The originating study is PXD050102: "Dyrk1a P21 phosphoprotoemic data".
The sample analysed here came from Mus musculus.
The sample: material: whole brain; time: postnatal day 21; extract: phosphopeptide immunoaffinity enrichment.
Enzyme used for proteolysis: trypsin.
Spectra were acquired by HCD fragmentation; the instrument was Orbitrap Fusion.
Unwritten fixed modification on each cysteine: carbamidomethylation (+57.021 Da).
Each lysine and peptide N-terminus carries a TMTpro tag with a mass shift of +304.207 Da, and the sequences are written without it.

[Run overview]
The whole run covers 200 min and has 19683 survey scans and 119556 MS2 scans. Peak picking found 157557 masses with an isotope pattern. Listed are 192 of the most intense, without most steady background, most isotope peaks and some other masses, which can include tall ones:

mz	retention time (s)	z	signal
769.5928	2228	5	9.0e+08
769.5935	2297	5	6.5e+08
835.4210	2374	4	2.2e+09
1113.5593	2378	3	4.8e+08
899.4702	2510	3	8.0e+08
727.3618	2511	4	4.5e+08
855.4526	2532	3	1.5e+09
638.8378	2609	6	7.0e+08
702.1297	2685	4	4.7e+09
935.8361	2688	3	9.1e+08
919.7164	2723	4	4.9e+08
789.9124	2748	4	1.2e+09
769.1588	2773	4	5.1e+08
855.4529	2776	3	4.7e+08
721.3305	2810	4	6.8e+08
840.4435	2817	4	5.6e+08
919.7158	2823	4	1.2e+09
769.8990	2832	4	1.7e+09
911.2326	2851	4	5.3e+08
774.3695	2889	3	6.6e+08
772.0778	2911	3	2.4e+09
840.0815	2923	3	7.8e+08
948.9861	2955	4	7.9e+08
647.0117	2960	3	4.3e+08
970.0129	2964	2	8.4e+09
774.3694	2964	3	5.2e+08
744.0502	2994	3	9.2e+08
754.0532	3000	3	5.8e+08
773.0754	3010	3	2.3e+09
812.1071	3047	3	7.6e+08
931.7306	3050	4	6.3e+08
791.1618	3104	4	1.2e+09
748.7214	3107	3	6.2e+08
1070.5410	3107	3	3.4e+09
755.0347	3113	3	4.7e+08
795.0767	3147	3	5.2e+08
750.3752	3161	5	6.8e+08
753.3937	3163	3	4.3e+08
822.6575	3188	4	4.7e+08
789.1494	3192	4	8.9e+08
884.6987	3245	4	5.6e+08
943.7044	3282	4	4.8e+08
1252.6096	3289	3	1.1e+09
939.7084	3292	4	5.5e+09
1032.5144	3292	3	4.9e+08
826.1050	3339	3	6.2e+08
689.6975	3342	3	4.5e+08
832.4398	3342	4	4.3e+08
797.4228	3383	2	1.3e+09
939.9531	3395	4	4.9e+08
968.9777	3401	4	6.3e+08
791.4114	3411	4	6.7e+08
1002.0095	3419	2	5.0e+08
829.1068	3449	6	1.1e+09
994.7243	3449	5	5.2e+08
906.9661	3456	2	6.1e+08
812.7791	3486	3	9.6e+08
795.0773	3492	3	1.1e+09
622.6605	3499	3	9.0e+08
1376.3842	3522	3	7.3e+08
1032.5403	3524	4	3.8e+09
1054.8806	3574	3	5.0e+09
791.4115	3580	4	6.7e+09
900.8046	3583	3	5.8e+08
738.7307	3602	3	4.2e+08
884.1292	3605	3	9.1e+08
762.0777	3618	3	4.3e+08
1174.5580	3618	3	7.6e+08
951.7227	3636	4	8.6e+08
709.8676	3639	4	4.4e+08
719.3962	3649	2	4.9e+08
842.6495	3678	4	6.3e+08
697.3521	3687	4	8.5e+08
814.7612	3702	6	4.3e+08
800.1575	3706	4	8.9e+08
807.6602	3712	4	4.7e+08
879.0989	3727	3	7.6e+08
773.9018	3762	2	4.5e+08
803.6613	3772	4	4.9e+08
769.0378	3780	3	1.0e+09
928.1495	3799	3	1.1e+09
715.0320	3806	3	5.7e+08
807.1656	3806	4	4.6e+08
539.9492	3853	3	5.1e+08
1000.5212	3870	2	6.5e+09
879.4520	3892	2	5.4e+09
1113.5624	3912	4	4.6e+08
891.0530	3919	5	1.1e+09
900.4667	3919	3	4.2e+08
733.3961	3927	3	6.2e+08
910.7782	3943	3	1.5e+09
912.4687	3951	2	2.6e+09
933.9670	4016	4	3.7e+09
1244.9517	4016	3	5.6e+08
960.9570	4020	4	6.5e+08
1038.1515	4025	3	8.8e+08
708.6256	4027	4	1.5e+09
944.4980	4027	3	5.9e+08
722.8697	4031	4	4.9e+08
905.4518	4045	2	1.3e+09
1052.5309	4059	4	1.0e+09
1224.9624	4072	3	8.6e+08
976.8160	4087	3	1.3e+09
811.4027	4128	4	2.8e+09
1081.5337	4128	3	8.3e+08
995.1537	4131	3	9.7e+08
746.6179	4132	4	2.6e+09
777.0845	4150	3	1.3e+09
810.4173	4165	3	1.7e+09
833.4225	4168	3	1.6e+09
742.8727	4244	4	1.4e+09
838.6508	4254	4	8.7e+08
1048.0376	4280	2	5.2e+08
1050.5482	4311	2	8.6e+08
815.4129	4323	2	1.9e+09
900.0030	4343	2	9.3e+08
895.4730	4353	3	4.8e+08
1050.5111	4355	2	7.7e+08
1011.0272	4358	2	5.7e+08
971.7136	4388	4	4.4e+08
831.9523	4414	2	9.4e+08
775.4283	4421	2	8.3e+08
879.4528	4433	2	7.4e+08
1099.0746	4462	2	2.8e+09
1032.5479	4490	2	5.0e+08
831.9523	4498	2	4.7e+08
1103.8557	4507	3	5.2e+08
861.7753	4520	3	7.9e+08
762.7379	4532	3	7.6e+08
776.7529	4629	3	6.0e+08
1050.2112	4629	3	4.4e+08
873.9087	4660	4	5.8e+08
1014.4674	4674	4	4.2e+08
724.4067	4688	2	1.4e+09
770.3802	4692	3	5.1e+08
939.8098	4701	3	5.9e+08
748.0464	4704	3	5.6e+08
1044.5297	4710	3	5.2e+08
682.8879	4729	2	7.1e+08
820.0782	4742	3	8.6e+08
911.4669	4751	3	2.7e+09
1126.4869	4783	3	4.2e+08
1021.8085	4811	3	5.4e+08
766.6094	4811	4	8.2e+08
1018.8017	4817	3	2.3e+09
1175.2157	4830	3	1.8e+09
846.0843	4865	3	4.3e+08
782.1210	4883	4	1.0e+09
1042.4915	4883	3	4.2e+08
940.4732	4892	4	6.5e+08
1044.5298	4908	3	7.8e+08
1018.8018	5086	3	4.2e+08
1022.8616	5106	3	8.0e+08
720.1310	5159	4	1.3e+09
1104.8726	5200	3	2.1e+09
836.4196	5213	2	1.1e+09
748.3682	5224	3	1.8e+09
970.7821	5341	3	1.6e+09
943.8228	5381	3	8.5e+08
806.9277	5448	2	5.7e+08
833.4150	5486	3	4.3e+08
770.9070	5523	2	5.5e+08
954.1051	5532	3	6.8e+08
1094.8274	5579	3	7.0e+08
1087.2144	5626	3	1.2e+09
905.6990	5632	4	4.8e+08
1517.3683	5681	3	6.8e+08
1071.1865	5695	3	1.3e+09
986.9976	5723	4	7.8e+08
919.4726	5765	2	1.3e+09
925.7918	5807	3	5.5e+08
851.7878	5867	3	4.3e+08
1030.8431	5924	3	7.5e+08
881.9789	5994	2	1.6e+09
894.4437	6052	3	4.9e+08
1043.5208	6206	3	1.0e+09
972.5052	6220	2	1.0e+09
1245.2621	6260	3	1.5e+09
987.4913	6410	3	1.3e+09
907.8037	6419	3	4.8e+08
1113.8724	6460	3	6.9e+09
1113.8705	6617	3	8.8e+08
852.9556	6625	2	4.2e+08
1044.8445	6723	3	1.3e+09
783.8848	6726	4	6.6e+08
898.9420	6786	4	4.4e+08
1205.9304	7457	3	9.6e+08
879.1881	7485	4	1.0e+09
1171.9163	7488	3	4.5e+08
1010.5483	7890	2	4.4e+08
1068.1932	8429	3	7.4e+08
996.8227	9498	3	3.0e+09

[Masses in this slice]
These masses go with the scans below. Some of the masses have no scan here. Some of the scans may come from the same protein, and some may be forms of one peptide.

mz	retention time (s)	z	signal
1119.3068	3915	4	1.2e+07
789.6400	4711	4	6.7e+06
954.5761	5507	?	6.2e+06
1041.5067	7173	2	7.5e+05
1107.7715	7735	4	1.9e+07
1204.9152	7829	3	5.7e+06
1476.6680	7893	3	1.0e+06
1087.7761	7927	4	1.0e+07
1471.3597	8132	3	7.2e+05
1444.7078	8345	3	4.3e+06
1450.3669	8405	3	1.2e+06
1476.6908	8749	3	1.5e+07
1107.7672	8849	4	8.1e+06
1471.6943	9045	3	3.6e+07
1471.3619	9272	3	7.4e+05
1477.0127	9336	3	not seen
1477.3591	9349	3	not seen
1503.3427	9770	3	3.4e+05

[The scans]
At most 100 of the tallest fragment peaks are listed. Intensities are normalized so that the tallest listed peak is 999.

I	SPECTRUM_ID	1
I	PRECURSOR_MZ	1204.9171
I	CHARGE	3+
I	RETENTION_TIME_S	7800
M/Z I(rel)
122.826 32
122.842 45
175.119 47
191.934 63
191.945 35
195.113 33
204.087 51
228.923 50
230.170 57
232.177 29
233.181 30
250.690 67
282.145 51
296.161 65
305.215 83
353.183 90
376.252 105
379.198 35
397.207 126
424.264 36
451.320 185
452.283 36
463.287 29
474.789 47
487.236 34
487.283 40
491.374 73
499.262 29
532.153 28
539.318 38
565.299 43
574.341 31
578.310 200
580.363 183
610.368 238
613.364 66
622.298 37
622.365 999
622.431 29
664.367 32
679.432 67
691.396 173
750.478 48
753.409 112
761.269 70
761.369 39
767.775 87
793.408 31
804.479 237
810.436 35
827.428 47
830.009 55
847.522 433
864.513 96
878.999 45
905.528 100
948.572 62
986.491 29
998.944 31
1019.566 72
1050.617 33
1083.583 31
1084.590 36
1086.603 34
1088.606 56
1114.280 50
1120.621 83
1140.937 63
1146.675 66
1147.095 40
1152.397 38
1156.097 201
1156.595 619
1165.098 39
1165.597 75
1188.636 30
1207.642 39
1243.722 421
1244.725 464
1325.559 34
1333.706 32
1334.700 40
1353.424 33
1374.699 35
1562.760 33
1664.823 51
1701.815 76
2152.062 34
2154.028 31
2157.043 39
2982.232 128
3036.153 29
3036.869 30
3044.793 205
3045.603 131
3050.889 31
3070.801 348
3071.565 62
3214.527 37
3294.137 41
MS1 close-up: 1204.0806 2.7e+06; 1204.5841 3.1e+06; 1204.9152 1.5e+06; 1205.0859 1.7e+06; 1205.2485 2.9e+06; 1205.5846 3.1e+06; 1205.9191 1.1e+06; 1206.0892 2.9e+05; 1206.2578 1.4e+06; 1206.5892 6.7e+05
Match: ASDILTNTSGS(ph)MDEGDDYLPPTTPAVEK [0.65]; ASDILTNTSGSMDEGDDY(ph)LPPTTPAVEK [0.20]; ASDILTNTS(ph)GSMDEGDDYLPPTTPAVEK [0.10]
Labelled peaks for the leading candidate: 451.32 = y1 | 580.36 = y2 | 679.43 = y3 | 847.52 = y5 | 424.26 = y5++ | 948.57 = y6 | 474.79 = y6++ | 1146.68 = y8 | 1243.72 = y9 | 622.37 = y9++ | 376.25 = b1 | 463.29 = b2 | 578.31 = b3 | 691.40 = b4 | 804.48 = b5 | 905.53 = b6 | 1019.57 = b7 | 1120.62 = b8 | 1207.64 = b9 | 613.36 = y9-H2O++ | 1333.71 = b11-H3PO4 | 296.16 = internal-PPT | 397.21 = internal-PPTT | 565.30 = internal-PPTTPA | 305.22 = tag ion | 1244.73 = y9 iso1 | 1334.70 = b11-H3PO4 iso1

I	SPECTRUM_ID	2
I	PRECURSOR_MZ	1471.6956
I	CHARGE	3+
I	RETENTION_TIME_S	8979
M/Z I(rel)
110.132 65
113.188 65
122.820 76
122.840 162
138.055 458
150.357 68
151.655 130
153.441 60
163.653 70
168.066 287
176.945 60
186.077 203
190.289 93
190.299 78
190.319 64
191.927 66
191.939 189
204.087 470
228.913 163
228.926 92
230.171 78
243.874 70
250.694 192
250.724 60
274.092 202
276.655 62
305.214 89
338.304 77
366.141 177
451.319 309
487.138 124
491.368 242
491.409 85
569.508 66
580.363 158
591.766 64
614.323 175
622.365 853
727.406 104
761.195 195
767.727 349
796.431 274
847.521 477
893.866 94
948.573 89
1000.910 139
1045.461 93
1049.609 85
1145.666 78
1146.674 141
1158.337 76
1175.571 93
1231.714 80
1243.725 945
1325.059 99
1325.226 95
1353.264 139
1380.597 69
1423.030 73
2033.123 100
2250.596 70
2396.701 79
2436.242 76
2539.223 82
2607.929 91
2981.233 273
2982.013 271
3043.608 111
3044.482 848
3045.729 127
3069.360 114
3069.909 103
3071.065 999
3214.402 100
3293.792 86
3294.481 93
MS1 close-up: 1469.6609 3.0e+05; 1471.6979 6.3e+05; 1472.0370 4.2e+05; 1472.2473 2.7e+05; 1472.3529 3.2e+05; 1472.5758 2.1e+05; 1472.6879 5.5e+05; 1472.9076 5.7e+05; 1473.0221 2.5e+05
Match: GHDLS(ph)PLASDILTNTS(ph)GSMDEGDDYLPPTTPAVEK picked at isotope +1 [0.20]; GHDLS(ph)PLAS(ph)DILTNTSGSMDEGDDYLPPTTPAVEK picked at isotope +1 [0.20]; GHDLS(ph)PLASDILTNTSGS(ph)MDEGDDYLPPTTPAVEK picked at isotope +1 [0.15]; GHDLS(ph)PLASDILT(ph)NTSGSMDEGDDYLPPTTPAVEK picked at isotope +1 [0.15]; something unlisted [0.30]
Labelled peaks for the leading candidate: 451.32 = y1 | 580.36 = y2 | 847.52 = y5 | 948.57 = y6 | 1049.61 = y7 | 1146.67 = y8 | 1243.73 = y9 | 622.37 = y9++ | 614.32 = b3 | 727.41 = b4 | 1175.57 = b8 | 796.43 = b5-H3PO4 | 305.21 = tag ion

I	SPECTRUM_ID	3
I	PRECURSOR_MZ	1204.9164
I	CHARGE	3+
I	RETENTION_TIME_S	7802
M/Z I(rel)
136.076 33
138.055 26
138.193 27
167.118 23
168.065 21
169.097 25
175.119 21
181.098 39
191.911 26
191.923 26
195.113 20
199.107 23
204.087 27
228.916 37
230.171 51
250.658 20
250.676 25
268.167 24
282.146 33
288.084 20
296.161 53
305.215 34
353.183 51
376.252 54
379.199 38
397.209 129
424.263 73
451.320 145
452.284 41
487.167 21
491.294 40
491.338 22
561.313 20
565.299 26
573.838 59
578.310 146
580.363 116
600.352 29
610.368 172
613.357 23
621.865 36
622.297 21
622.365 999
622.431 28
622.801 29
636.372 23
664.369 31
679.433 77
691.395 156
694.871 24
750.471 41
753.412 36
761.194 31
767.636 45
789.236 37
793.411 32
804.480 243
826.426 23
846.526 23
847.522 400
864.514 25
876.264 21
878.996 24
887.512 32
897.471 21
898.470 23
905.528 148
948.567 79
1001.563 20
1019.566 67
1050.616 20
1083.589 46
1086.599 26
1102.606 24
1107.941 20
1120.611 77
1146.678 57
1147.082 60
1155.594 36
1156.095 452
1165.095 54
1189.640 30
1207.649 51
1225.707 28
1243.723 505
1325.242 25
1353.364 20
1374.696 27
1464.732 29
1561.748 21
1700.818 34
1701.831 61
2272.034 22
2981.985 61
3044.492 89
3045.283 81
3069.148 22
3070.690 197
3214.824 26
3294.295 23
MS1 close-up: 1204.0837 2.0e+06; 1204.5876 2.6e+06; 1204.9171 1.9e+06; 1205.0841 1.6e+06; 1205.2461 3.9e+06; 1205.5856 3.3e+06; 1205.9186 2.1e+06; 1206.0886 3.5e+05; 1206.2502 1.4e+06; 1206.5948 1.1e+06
Match: ASDILTNTSGS(ph)MDEGDDYLPPTTPAVEK [0.90]; ASDILTNTSGSMDEGDDY(ph)LPPTTPAVEK [0.05]
Labelled peaks for the leading candidate: 451.32 = y1 | 580.36 = y2 | 679.43 = y3 | 750.47 = y4 | 847.52 = y5 | 424.26 = y5++ | 948.57 = y6 | 1146.68 = y8 | 573.84 = y8++ | 1243.72 = y9 | 622.37 = y9++ | 376.25 = b1 | 578.31 = b3 | 691.40 = b4 | 804.48 = b5 | 905.53 = b6 | 1019.57 = b7 | 1120.61 = b8 | 1207.65 = b9 | 1225.71 = y9-H2O | 613.36 = y9-H2O++ | 887.51 = b6-H2O | 1001.56 = b7-H2O | 1102.61 = b8-H2O | 1189.64 = b9-H2O | 1464.73 = b12-H3PO4 | 2272.03 = b19-H3PO4 | 167.12 = internal-PP-CO | 169.10 = internal-PA | 181.10 = internal-PT-H2O | 195.11 = internal-PP | 199.11 = internal-PT | 268.17 = internal-PAV | 288.08 = internal-GDD | 296.16 = internal-PPT | 397.21 = internal-PPTT | 565.30 = internal-PPTTPA | 136.08 = Y immonium | 305.22 = tag ion

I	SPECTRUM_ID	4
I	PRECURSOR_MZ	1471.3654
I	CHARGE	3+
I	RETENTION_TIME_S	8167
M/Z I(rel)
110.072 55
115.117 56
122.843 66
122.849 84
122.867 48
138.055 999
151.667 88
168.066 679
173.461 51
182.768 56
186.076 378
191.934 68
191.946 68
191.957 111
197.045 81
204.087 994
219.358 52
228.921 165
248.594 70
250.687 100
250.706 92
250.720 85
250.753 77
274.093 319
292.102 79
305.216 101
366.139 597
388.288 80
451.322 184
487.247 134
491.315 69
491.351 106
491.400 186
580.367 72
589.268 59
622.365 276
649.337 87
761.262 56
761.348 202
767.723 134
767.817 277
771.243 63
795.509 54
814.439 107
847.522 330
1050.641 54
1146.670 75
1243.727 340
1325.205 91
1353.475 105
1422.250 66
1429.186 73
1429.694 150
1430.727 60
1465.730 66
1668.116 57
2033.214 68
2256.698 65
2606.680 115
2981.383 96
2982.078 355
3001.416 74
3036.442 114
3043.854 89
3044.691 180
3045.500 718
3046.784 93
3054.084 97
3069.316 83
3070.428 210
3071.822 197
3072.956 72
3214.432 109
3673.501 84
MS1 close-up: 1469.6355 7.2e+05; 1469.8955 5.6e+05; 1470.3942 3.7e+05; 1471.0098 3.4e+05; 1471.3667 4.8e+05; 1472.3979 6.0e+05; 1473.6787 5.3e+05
Match: GHDLSPLASDILTNTS(ph)GS(ph)MDEGDDYLPPTTPAVEK [0.10]; GHDLSPLASDILT(ph)NTS(ph)GSMDEGDDYLPPTTPAVEK [0.05]; GHDLSPLASDILTNT(ph)S(ph)GSMDEGDDYLPPTTPAVEK [0.05]; GHDLSPLASDILT(ph)NTSGS(ph)MDEGDDYLPPTTPAVEK [0.05]; something unlisted [0.75]
Labelled peaks for the leading candidate: 451.32 = y1 | 580.37 = y2 | 847.52 = y5 | 1146.67 = y8 | 1243.73 = y9 | 622.37 = y9++ | 814.44 = b5 | 649.34 = b10++ | 110.07 = H immonium | 305.22 = tag ion

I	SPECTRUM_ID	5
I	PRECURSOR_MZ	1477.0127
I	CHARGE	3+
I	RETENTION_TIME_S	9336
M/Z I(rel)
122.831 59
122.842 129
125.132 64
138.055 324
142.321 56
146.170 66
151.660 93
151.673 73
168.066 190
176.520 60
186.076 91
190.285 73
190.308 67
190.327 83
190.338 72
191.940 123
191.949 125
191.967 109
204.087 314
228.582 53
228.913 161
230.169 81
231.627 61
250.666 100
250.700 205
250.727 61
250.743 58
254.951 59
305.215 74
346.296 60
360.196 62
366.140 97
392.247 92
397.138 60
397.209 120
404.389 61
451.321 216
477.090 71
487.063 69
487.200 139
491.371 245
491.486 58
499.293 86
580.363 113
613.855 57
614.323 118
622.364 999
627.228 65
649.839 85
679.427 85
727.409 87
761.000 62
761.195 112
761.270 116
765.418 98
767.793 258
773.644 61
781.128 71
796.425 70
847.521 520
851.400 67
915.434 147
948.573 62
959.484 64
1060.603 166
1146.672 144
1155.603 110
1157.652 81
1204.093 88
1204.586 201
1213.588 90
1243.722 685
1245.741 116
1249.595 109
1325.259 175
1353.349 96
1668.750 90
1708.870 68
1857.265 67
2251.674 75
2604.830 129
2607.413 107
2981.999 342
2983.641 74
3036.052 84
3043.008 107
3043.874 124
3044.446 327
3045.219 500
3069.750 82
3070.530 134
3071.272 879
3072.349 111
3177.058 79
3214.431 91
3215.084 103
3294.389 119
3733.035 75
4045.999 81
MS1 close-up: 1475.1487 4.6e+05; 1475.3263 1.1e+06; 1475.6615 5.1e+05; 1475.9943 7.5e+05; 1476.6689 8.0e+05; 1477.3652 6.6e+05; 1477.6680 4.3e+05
Match: GHDLS(ph)PLASDILTNTS(ph)GSM(ox)DEGDDYLPPTTPAVEK picked at isotope +1 [0.15]; GHDLS(ph)PLAS(ph)DILTNTSGSM(ox)DEGDDYLPPTTPAVEK picked at isotope +1 [0.15]; GHDLS(ph)PLASDILTNTSGS(ph)M(ox)DEGDDYLPPTTPAVEK picked at isotope +1 [0.15]; GHDLS(ph)PLASDILT(ph)NTSGSM(ox)DEGDDYLPPTTPAVEK picked at isotope +1 [0.10]; something unlisted [0.45]
Labelled peaks for the leading candidate: 451.32 = y1 | 580.36 = y2 | 679.43 = y3 | 847.52 = y5 | 948.57 = y6 | 1146.67 = y8 | 1243.72 = y9 | 622.36 = y9++ | 499.29 = b2 | 614.32 = b3 | 727.41 = b4 | 613.86 = y9-NH3++ | 959.48 = y15-H2O++ | 796.43 = b5-H3PO4 | 397.21 = internal-PPTT | 305.22 = tag ion

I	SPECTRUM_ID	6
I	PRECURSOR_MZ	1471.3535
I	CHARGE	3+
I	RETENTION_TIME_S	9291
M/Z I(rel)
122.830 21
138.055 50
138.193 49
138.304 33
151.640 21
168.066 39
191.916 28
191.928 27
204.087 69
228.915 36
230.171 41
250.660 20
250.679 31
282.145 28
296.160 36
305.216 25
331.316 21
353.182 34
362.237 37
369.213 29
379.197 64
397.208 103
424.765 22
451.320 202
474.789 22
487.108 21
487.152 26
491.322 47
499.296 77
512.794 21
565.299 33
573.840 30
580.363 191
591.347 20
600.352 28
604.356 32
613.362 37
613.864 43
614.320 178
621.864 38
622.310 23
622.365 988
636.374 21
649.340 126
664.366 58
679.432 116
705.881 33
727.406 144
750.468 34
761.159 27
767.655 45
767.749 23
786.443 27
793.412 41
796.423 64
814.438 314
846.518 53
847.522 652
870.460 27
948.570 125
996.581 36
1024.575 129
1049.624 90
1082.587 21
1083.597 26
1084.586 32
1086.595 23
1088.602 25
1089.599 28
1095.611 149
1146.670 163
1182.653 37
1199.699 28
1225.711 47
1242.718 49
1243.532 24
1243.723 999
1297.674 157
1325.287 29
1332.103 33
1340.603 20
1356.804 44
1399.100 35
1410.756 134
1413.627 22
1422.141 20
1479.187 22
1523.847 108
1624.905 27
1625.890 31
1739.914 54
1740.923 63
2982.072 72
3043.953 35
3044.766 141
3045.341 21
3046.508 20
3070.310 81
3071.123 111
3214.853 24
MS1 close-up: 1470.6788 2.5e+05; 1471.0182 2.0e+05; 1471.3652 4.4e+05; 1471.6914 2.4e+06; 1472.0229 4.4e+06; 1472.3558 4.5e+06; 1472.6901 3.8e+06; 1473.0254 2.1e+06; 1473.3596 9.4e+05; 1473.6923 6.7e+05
Match: GHDLSPLASDILTNTS(ph)GS(ph)MDEGDDYLPPTTPAVEK [0.35]; GHDLSPLASDILTNT(ph)SGS(ph)MDEGDDYLPPTTPAVEK [0.20]; GHDLSPLASDILTNT(ph)S(ph)GSMDEGDDYLPPTTPAVEK [0.15]; GHDLSPLASDILT(ph)NTS(ph)GSMDEGDDYLPPTTPAVEK [0.05]; something unlisted [0.25]
Labelled peaks for the leading candidate: 451.32 = y1 | 580.36 = y2 | 679.43 = y3 | 750.47 = y4 | 847.52 = y5 | 948.57 = y6 | 474.79 = y6++ | 1049.62 = y7 | 1146.67 = y8 | 573.84 = y8++ | 1243.72 = y9 | 622.37 = y9++ | 1356.80 = y10 | 362.24 = b1 | 499.30 = b2 | 614.32 = b3 | 727.41 = b4 | 814.44 = b5 | 1024.58 = b7 | 512.79 = b7++ | 1095.61 = b8 | 1182.65 = b9 | 1297.67 = b10 | 649.34 = b10++ | 1410.76 = b11 | 705.88 = b11++ | 1523.85 = b12 | 1225.71 = y9-H2O | 613.36 = y9-H2O++ | 796.42 = b5-H2O | 1340.60 = b23-H3PO4++ | 786.44 = a5 | 996.58 = a7 | 296.16 = internal-PPT | 369.21 = internal-SPLA | 397.21 = internal-PPTT | 565.30 = internal-PPTTPA | 305.22 = tag ion | 613.86 = y9-H2O++ iso1

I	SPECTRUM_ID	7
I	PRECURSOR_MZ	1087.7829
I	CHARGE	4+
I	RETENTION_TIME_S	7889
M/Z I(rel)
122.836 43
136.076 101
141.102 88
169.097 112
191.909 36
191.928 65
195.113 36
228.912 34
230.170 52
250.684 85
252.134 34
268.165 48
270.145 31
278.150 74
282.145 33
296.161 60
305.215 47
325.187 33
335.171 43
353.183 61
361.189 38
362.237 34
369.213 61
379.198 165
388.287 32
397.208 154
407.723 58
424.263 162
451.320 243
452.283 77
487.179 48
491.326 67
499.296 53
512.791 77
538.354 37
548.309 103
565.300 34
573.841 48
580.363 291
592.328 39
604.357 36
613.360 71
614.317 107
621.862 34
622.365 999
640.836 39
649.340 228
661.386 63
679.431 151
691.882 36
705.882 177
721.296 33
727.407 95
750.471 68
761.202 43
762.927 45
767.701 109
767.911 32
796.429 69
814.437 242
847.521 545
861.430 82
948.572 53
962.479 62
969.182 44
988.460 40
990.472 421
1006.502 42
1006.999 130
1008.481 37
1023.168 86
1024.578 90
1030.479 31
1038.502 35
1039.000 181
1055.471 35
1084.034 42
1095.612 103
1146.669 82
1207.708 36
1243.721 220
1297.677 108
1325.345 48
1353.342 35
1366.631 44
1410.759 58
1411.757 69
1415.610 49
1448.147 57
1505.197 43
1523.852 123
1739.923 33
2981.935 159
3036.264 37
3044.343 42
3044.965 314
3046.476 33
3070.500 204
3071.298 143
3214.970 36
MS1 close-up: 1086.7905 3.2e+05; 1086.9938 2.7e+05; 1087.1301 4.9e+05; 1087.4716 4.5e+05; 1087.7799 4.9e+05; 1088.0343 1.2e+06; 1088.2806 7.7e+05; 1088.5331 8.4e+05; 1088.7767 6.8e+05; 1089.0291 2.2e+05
Match: GHDLSPLASDILTNTSGSM(ox)DEGDDY(ph)LPPTTPAVEK [0.25]; GHDLSPLASDILTNTS(ph)GSM(ox)DEGDDYLPPTTPAVEK [0.25]; GHDLSPLASDILTNTSGS(ph)M(ox)DEGDDYLPPTTPAVEK [0.25]; GHDLSPLASDILTNT(ph)SGSM(ox)DEGDDYLPPTTPAVEK [0.10]
Labelled peaks for the leading candidate: 451.32 = y1 | 580.36 = y2 | 679.43 = y3 | 750.47 = y4 | 847.52 = y5 | 424.26 = y5++ | 948.57 = y6 | 1146.67 = y8 | 573.84 = y8++ | 1243.72 = y9 | 622.37 = y9++ | 1008.48 = y15++ | 362.24 = b1 | 499.30 = b2 | 614.32 = b3 | 727.41 = b4 | 814.44 = b5 | 407.72 = b5++ | 1024.58 = b7 | 512.79 = b7++ | 1095.61 = b8 | 548.31 = b8++ | 1297.68 = b10 | 649.34 = b10++ | 1410.76 = b11 | 705.88 = b11++ | 1523.85 = b12 | 613.36 = y9-H2O++ | 796.43 = b5-H2O | 141.10 = internal-PA-CO | 169.10 = internal-PA | 195.11 = internal-PP | 252.13 = internal-TPA-H2O | 268.17 = internal-PAV | 270.15 = internal-TPA | 278.15 = internal-PPT-H2O | 296.16 = internal-PPT | 369.21 = internal-SPLA | 397.21 = internal-PPTT | 565.30 = internal-PPTTPA | 136.08 = Y immonium | 305.22 = tag ion | 1411.76 = b11 iso1

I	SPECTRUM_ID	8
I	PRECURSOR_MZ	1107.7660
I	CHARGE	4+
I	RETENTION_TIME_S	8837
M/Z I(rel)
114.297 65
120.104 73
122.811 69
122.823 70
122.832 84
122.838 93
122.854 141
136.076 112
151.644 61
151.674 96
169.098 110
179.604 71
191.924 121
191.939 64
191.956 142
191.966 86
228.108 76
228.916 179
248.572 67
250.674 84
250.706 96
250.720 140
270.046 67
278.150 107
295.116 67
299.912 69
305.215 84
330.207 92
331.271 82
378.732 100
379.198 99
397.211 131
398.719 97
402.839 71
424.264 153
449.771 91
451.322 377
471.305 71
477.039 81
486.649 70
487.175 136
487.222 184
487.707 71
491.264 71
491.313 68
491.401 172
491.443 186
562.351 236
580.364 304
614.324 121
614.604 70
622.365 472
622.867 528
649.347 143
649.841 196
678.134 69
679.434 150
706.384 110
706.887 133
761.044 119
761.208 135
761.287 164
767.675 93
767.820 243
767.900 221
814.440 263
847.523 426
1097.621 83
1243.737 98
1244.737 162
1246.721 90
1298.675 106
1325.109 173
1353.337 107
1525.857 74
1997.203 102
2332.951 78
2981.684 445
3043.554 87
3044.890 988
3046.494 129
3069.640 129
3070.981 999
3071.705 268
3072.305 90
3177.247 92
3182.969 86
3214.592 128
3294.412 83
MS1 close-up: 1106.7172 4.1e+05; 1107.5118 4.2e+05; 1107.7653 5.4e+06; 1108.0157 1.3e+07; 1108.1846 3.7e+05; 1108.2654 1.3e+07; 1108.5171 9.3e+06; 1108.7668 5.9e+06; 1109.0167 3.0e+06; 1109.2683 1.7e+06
Match: GHDLSPLASDILTNTS(ph)GS(ph)M(ox)DEGDDYLPPTTPAVEK [0.10]; GHDLSPLASDILT(ph)NTS(ph)GSM(ox)DEGDDYLPPTTPAVEK [0.05]; GHDLSPLASDILT(ph)NTSGS(ph)M(ox)DEGDDYLPPTTPAVEK [0.05]; GHDLSPLASDILTNT(ph)S(ph)GSM(ox)DEGDDYLPPTTPAVEK [0.05]; something unlisted [0.75]
Labelled peaks for the leading candidate: 451.32 = y1 | 580.36 = y2 | 679.43 = y3 | 847.52 = y5 | 424.26 = y5++ | 1243.74 = y9 | 622.37 = y9++ | 614.32 = b3 | 814.44 = b5 | 649.35 = b10++ | 562.35 = y2-H2O | 398.72 = b5-H2O++ | 471.31 = a2 | 397.21 = internal-PPTT | 136.08 = Y immonium | 305.22 = tag ion | 622.87 = y9++ iso1

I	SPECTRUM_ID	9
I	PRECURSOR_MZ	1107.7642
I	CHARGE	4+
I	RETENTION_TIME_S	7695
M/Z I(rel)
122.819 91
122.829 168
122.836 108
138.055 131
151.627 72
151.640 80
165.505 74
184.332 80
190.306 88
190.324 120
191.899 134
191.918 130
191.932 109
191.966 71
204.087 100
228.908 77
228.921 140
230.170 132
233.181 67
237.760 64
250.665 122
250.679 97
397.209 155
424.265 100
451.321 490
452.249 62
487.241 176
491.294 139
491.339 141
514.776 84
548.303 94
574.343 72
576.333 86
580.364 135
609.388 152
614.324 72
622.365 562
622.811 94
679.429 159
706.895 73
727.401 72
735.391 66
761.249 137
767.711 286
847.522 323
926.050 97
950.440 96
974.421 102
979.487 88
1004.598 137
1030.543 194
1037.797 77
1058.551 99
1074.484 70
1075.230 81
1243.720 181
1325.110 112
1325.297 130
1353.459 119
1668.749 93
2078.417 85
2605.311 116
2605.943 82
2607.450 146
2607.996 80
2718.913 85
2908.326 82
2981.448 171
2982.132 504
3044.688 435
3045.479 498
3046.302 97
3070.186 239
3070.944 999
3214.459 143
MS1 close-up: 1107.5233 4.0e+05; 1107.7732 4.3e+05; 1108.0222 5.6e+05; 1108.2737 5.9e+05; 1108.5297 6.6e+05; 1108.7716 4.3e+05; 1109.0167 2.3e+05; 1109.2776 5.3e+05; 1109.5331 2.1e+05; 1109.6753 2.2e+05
Match: GHDLS(ph)PLAS(ph)DILTNTSGSM(ox)DEGDDYLPPTTPAVEK [0.30]; something unlisted [0.70]
Labelled peaks: 451.32 = y1 | 580.36 = y2 | 679.43 = y3 | 847.52 = y5 | 424.27 = y5++ | 1243.72 = y9 | 622.37 = y9++ | 614.32 = b3 | 727.40 = b4

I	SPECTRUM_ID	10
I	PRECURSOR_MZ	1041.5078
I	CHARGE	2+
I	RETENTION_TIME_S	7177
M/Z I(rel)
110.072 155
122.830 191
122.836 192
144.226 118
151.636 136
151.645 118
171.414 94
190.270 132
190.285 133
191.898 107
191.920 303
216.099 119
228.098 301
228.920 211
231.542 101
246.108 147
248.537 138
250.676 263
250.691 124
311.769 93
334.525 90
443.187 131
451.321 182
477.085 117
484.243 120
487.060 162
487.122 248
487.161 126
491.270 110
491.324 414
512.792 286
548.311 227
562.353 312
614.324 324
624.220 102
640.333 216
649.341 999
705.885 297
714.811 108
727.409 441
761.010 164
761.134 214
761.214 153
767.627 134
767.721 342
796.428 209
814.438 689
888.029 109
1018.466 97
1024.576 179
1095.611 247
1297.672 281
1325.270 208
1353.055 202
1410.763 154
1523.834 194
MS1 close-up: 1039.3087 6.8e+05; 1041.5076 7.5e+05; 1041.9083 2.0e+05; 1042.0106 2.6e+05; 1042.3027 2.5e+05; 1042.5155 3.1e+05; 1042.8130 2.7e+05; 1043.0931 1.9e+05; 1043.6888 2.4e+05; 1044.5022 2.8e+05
Match: GHDLSPLASDILTNTS(ph)G [0.45]; GHDLSPLASDILTNT(ph)SG [0.35]; GHDLSPLASDILT(ph)NTSG [0.15]
Labelled peaks for the leading candidate: 614.32 = b3 | 727.41 = b4 | 814.44 = b5 | 1024.58 = b7 | 1095.61 = b8 | 548.31 = b8++ | 1297.67 = b10 | 649.34 = b10++ | 1410.76 = b11 | 705.89 = b11++ | 1523.83 = b12 | 246.11 = y3-H3PO4 | 796.43 = b5-H2O | 640.33 = b10-H2O++ | 216.10 = internal-TN | 484.24 = internal-PLASD | 110.07 = H immonium

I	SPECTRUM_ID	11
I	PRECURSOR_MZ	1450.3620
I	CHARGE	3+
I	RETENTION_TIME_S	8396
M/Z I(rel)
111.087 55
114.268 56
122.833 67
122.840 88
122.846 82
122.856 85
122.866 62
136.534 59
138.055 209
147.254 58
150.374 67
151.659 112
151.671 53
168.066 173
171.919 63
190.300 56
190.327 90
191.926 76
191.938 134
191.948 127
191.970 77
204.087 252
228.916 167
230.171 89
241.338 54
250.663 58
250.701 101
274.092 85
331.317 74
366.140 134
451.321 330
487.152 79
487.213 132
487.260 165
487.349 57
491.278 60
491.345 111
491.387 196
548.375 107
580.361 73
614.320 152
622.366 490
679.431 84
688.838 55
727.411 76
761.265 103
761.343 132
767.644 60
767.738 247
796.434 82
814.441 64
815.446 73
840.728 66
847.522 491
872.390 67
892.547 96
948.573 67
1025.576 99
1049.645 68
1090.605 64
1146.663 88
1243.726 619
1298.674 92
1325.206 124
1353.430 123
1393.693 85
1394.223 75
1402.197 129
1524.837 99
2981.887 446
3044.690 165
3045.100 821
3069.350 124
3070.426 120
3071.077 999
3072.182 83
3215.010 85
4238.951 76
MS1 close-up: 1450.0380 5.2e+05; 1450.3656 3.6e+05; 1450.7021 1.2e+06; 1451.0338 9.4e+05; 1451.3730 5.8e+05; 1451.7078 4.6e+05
Match: GHDLSPLASDILTNTS(ph)GSM(ox)DEGDDYLPPTTPAVEK picked at isotope +1 [0.20]; GHDLSPLASDILTNTSGS(ph)M(ox)DEGDDYLPPTTPAVEK picked at isotope +1 [0.20]; GHDLSPLAS(ph)DILTNTSGSM(ox)DEGDDYLPPTTPAVEK picked at isotope +1 [0.15]; GHDLSPLASDILT(ph)NTSGSM(ox)DEGDDYLPPTTPAVEK picked at isotope +1 [0.10]; something unlisted [0.35]
Labelled peaks for the leading candidate: 451.32 = y1 | 580.36 = y2 | 679.43 = y3 | 847.52 = y5 | 948.57 = y6 | 1146.66 = y8 | 1243.73 = y9 | 622.37 = y9++ | 614.32 = b3 | 727.41 = b4 | 814.44 = b5 | 796.43 = b5-H2O | 815.45 = b5 iso1

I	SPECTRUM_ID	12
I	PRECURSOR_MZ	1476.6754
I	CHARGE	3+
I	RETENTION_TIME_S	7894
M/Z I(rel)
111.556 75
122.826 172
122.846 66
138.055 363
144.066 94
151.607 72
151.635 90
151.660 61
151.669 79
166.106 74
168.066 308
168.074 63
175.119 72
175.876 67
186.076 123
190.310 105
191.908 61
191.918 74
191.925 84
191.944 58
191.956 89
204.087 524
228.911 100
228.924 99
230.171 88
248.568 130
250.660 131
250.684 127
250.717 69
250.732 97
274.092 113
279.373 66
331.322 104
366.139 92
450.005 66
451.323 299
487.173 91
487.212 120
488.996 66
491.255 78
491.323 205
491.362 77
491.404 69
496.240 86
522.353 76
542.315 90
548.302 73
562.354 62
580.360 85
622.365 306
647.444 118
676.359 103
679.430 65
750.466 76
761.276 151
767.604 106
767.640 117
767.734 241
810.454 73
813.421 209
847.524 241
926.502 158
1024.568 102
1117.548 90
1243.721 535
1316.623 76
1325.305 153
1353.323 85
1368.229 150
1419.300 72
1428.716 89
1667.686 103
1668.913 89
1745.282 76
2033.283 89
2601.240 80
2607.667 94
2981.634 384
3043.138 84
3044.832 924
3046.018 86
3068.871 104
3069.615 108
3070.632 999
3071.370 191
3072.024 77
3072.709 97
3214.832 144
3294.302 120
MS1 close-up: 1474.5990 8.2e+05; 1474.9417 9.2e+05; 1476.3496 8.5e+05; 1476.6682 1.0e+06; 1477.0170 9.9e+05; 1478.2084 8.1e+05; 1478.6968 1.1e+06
Match: no reliable match

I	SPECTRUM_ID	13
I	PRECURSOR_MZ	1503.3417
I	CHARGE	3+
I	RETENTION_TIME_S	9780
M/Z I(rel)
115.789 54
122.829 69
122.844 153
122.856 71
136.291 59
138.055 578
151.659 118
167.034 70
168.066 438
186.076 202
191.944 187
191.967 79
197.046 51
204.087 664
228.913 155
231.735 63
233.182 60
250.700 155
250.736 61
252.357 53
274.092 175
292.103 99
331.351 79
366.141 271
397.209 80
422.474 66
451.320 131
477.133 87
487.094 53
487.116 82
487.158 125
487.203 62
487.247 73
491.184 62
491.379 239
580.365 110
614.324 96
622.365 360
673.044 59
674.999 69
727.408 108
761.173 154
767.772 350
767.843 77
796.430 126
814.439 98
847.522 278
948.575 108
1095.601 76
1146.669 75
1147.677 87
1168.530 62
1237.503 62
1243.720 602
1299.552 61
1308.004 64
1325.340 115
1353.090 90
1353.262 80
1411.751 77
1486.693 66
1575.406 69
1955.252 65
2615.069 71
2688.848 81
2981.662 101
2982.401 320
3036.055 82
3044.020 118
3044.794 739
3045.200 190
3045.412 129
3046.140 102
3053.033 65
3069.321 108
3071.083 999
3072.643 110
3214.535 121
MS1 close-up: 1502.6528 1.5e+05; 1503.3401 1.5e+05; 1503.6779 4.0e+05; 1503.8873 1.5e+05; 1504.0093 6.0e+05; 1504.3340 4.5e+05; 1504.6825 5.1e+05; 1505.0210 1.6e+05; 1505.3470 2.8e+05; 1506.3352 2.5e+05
Match: GHDLSPLAS(ph)DILTNTS(ph)GS(ph)M(ox)DEGDDYLPPTTPAVEK [0.10]; GHDLSPLAS(ph)DILT(ph)NTS(ph)GSM(ox)DEGDDYLPPTTPAVEK [0.05]; GHDLSPLAS(ph)DILTNT(ph)S(ph)GSM(ox)DEGDDYLPPTTPAVEK [0.05]; GHDLSPLAS(ph)DILT(ph)NTSGS(ph)M(ox)DEGDDYLPPTTPAVEK [0.05]; something unlisted [0.75]
Labelled peaks for the leading candidate: 451.32 = y1 | 580.37 = y2 | 847.52 = y5 | 948.58 = y6 | 1146.67 = y8 | 1243.72 = y9 | 622.37 = y9++ | 614.32 = b3 | 727.41 = b4 | 814.44 = b5 | 1095.60 = b8 | 796.43 = b5-H2O | 1147.68 = y8 iso1

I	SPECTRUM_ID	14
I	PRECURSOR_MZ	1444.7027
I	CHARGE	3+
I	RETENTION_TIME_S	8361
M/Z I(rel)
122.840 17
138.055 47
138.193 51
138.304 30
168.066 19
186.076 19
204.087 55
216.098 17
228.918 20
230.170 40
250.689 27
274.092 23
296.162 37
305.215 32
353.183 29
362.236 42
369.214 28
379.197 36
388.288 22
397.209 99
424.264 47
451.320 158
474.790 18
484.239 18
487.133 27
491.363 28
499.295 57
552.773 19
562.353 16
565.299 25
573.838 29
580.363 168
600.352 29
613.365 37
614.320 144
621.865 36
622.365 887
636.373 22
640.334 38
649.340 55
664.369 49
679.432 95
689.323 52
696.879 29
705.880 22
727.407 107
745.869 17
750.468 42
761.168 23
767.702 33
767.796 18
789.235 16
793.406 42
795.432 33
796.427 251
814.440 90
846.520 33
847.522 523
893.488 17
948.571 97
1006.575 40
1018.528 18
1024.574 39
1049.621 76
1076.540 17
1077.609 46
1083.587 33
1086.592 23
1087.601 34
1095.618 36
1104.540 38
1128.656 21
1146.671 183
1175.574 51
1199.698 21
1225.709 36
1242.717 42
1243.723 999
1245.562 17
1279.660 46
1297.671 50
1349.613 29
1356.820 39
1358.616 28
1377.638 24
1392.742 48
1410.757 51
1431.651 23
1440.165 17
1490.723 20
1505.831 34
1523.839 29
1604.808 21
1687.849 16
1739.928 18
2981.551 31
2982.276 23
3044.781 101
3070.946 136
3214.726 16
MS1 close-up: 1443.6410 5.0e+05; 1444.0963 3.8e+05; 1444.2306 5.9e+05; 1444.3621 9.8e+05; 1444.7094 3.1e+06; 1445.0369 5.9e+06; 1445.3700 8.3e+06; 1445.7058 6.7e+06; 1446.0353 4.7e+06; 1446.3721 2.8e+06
Against scan 3, this peptide measures about 719.36 Da heavier. The peaks in common include scan 3's y4, y5, y5++, y6, y8, y8++, y9 and y9++.
Match: GHDLS(ph)PLASDILTNTSGSMDEGDDYLPPTTPAVEK [0.90]
Labelled peaks: 451.32 = y1 | 580.36 = y2 | 679.43 = y3 | 750.47 = y4 | 847.52 = y5 | 424.26 = y5++ | 948.57 = y6 | 474.79 = y6++ | 1049.62 = y7 | 1146.67 = y8 | 573.84 = y8++ | 1243.72 = y9 | 622.37 = y9++ | 362.24 = b1 | 499.30 = b2 | 614.32 = b3 | 727.41 = b4 | 1104.54 = b7 | 552.77 = b7++ | 1175.57 = b8 | 1377.64 = b10 | 689.32 = b10++ | 1490.72 = b11 | 745.87 = b11++ | 562.35 = y2-H2O | 1128.66 = y8-H2O | 1225.71 = y9-H2O | 613.37 = y9-H2O++ | 796.43 = b5-H3PO4 | 893.49 = b6-H3PO4 | 1077.61 = b8-H3PO4 | 1279.66 = b10-H3PO4 | 640.33 = b10-H3PO4++ | 1392.74 = b11-H3PO4 | 696.88 = b11-H3PO4++ | 1505.83 = b12-H3PO4 | 793.41 = b12-H2O++ | 1076.54 = a7 | 216.10 = internal-TN | 296.16 = internal-PPT | 369.21 = internal-PLAS | 397.21 = internal-PPTT | 484.24 = internal-PLASD | 565.30 = internal-PPTTPA | 305.22 = tag ion

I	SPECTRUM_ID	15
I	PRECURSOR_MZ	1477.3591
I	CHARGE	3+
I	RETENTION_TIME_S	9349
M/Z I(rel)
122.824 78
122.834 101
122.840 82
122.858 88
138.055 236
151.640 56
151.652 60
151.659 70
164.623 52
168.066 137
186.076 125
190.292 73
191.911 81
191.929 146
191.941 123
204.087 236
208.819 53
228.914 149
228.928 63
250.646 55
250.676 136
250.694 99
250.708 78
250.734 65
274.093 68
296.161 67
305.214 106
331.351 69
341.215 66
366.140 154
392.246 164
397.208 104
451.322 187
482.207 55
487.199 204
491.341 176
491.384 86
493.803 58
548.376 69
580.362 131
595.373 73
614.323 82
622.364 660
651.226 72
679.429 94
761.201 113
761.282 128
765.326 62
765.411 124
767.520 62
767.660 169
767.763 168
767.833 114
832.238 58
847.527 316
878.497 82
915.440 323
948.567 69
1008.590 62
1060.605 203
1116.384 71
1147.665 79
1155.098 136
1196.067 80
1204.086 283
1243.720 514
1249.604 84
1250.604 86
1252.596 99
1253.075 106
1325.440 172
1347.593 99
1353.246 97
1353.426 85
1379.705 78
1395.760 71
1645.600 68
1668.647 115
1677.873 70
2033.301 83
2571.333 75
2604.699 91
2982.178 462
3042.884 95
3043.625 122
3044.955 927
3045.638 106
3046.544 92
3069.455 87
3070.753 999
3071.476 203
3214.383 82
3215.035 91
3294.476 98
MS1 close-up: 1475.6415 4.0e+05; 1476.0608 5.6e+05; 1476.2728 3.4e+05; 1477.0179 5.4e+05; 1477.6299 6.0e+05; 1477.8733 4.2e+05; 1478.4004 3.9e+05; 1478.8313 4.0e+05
Match: GHDLS(ph)PLASDILTNTS(ph)GSM(ox)DEGDDYLPPTTPAVEK picked at isotope +2 [0.10]; GHDLS(ph)PLAS(ph)DILTNTSGSM(ox)DEGDDYLPPTTPAVEK picked at isotope +2 [0.10]; GHDLS(ph)PLASDILTNTSGS(ph)M(ox)DEGDDYLPPTTPAVEK picked at isotope +2 [0.10]; GHDLS(ph)PLASDILT(ph)NTSGSM(ox)DEGDDYLPPTTPAVEK picked at isotope +2 [0.05]; something unlisted [0.65]
Labelled peaks for the leading candidate: 451.32 = y1 | 580.36 = y2 | 679.43 = y3 | 847.53 = y5 | 948.57 = y6 | 1243.72 = y9 | 622.36 = y9++ | 614.32 = b3 | 305.21 = tag ion

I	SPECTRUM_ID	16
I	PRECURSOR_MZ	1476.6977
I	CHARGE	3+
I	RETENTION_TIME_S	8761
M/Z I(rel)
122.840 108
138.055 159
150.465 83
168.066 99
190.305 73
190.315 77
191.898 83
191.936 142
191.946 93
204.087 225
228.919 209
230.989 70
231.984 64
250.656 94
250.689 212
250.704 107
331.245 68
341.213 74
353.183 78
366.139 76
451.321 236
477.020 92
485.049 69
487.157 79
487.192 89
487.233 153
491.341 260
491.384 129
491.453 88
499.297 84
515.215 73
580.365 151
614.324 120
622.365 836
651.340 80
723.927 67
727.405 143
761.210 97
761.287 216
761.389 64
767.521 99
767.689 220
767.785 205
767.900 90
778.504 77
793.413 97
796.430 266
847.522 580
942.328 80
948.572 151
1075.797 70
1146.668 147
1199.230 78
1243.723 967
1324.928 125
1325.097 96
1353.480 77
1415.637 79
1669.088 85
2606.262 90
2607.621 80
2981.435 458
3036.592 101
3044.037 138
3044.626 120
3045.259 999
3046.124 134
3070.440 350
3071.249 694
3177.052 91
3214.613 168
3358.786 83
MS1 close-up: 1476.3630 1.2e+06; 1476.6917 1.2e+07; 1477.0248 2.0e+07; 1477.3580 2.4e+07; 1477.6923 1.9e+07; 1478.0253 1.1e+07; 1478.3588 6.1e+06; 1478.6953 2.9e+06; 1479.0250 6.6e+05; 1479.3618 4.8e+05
Match: GHDLS(ph)PLAS(ph)DILTNTSGSM(ox)DEGDDYLPPTTPAVEK [0.45]; GHDLS(ph)PLASDILTNTS(ph)GSM(ox)DEGDDYLPPTTPAVEK [0.10]; GHDLS(ph)PLASDILTNTSGS(ph)M(ox)DEGDDYLPPTTPAVEK [0.10]; GHDLS(ph)PLASDILT(ph)NTSGSM(ox)DEGDDYLPPTTPAVEK [0.05]; something unlisted [0.30]
Labelled peaks for the leading candidate: 451.32 = y1 | 580.37 = y2 | 847.52 = y5 | 948.57 = y6 | 1146.67 = y8 | 1243.72 = y9 | 622.37 = y9++ | 499.30 = b2 | 614.32 = b3 | 727.41 = b4 | 796.43 = b5-H3PO4 | 487.23 = b6-H2O++

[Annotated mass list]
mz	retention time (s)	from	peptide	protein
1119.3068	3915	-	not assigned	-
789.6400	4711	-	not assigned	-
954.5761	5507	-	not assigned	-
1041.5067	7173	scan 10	GHDLSPLASDILTNTS(ph)G (site uncertain)	Map2
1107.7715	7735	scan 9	GHDLS(ph)PLAS(ph)DILTNTSGSM(ox)DEGDDYLPPTTPAVEK (only a guess)	Map2, if the peptide is right
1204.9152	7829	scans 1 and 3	ASDILTNTSGS(ph)MDEGDDYLPPTTPAVEK (site uncertain)	Map2
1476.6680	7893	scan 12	not assigned	-
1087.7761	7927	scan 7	GHDLSPLASDILTNTSGSM(ox)DEGDDY(ph)LPPTTPAVEK (site uncertain)	Map2
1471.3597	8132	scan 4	GHDLSPLASDILTNTS(ph)GS(ph)MDEGDDYLPPTTPAVEK (only a guess)	Map2, if the peptide is right
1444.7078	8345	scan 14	GHDLS(ph)PLASDILTNTSGSMDEGDDYLPPTTPAVEK	Map2
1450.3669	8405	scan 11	GHDLSPLASDILTNTS(ph)GSM(ox)DEGDDYLPPTTPAVEK picked at isotope +1 (only a guess)	Map2, if the peptide is right
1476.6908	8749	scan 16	GHDLS(ph)PLAS(ph)DILTNTSGSM(ox)DEGDDYLPPTTPAVEK (only a guess)	Map2, if the peptide is right
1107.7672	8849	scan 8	GHDLSPLASDILTNTS(ph)GS(ph)M(ox)DEGDDYLPPTTPAVEK (only a guess)	Map2, if the peptide is right
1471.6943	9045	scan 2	GHDLS(ph)PLASDILTNTS(ph)GSMDEGDDYLPPTTPAVEK picked at isotope +1 (only a guess)	Map2, if the peptide is right
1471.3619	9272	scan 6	GHDLSPLASDILTNTS(ph)GS(ph)MDEGDDYLPPTTPAVEK (only a guess)	Map2, if the peptide is right
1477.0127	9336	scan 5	GHDLS(ph)PLASDILTNTS(ph)GSM(ox)DEGDDYLPPTTPAVEK picked at isotope +1 (only a guess)	Map2, if the peptide is right
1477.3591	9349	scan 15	GHDLS(ph)PLASDILTNTS(ph)GSM(ox)DEGDDYLPPTTPAVEK picked at isotope +2 (only a guess)	Map2, if the peptide is right
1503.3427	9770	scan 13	GHDLSPLAS(ph)DILTNTS(ph)GS(ph)M(ox)DEGDDYLPPTTPAVEK (only a guess)	Map2, if the peptide is right

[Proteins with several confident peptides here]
- Scans 1, 3, 7, 10 and 14: 3 peptides of Microtubule-associated protein 2 (Map2, P20357). These scans cover residues 722-756 of its 1828 residues. Scans 2, 4, 5, 6, 8, 9, 11, 13, 15 and 16 may belong here too.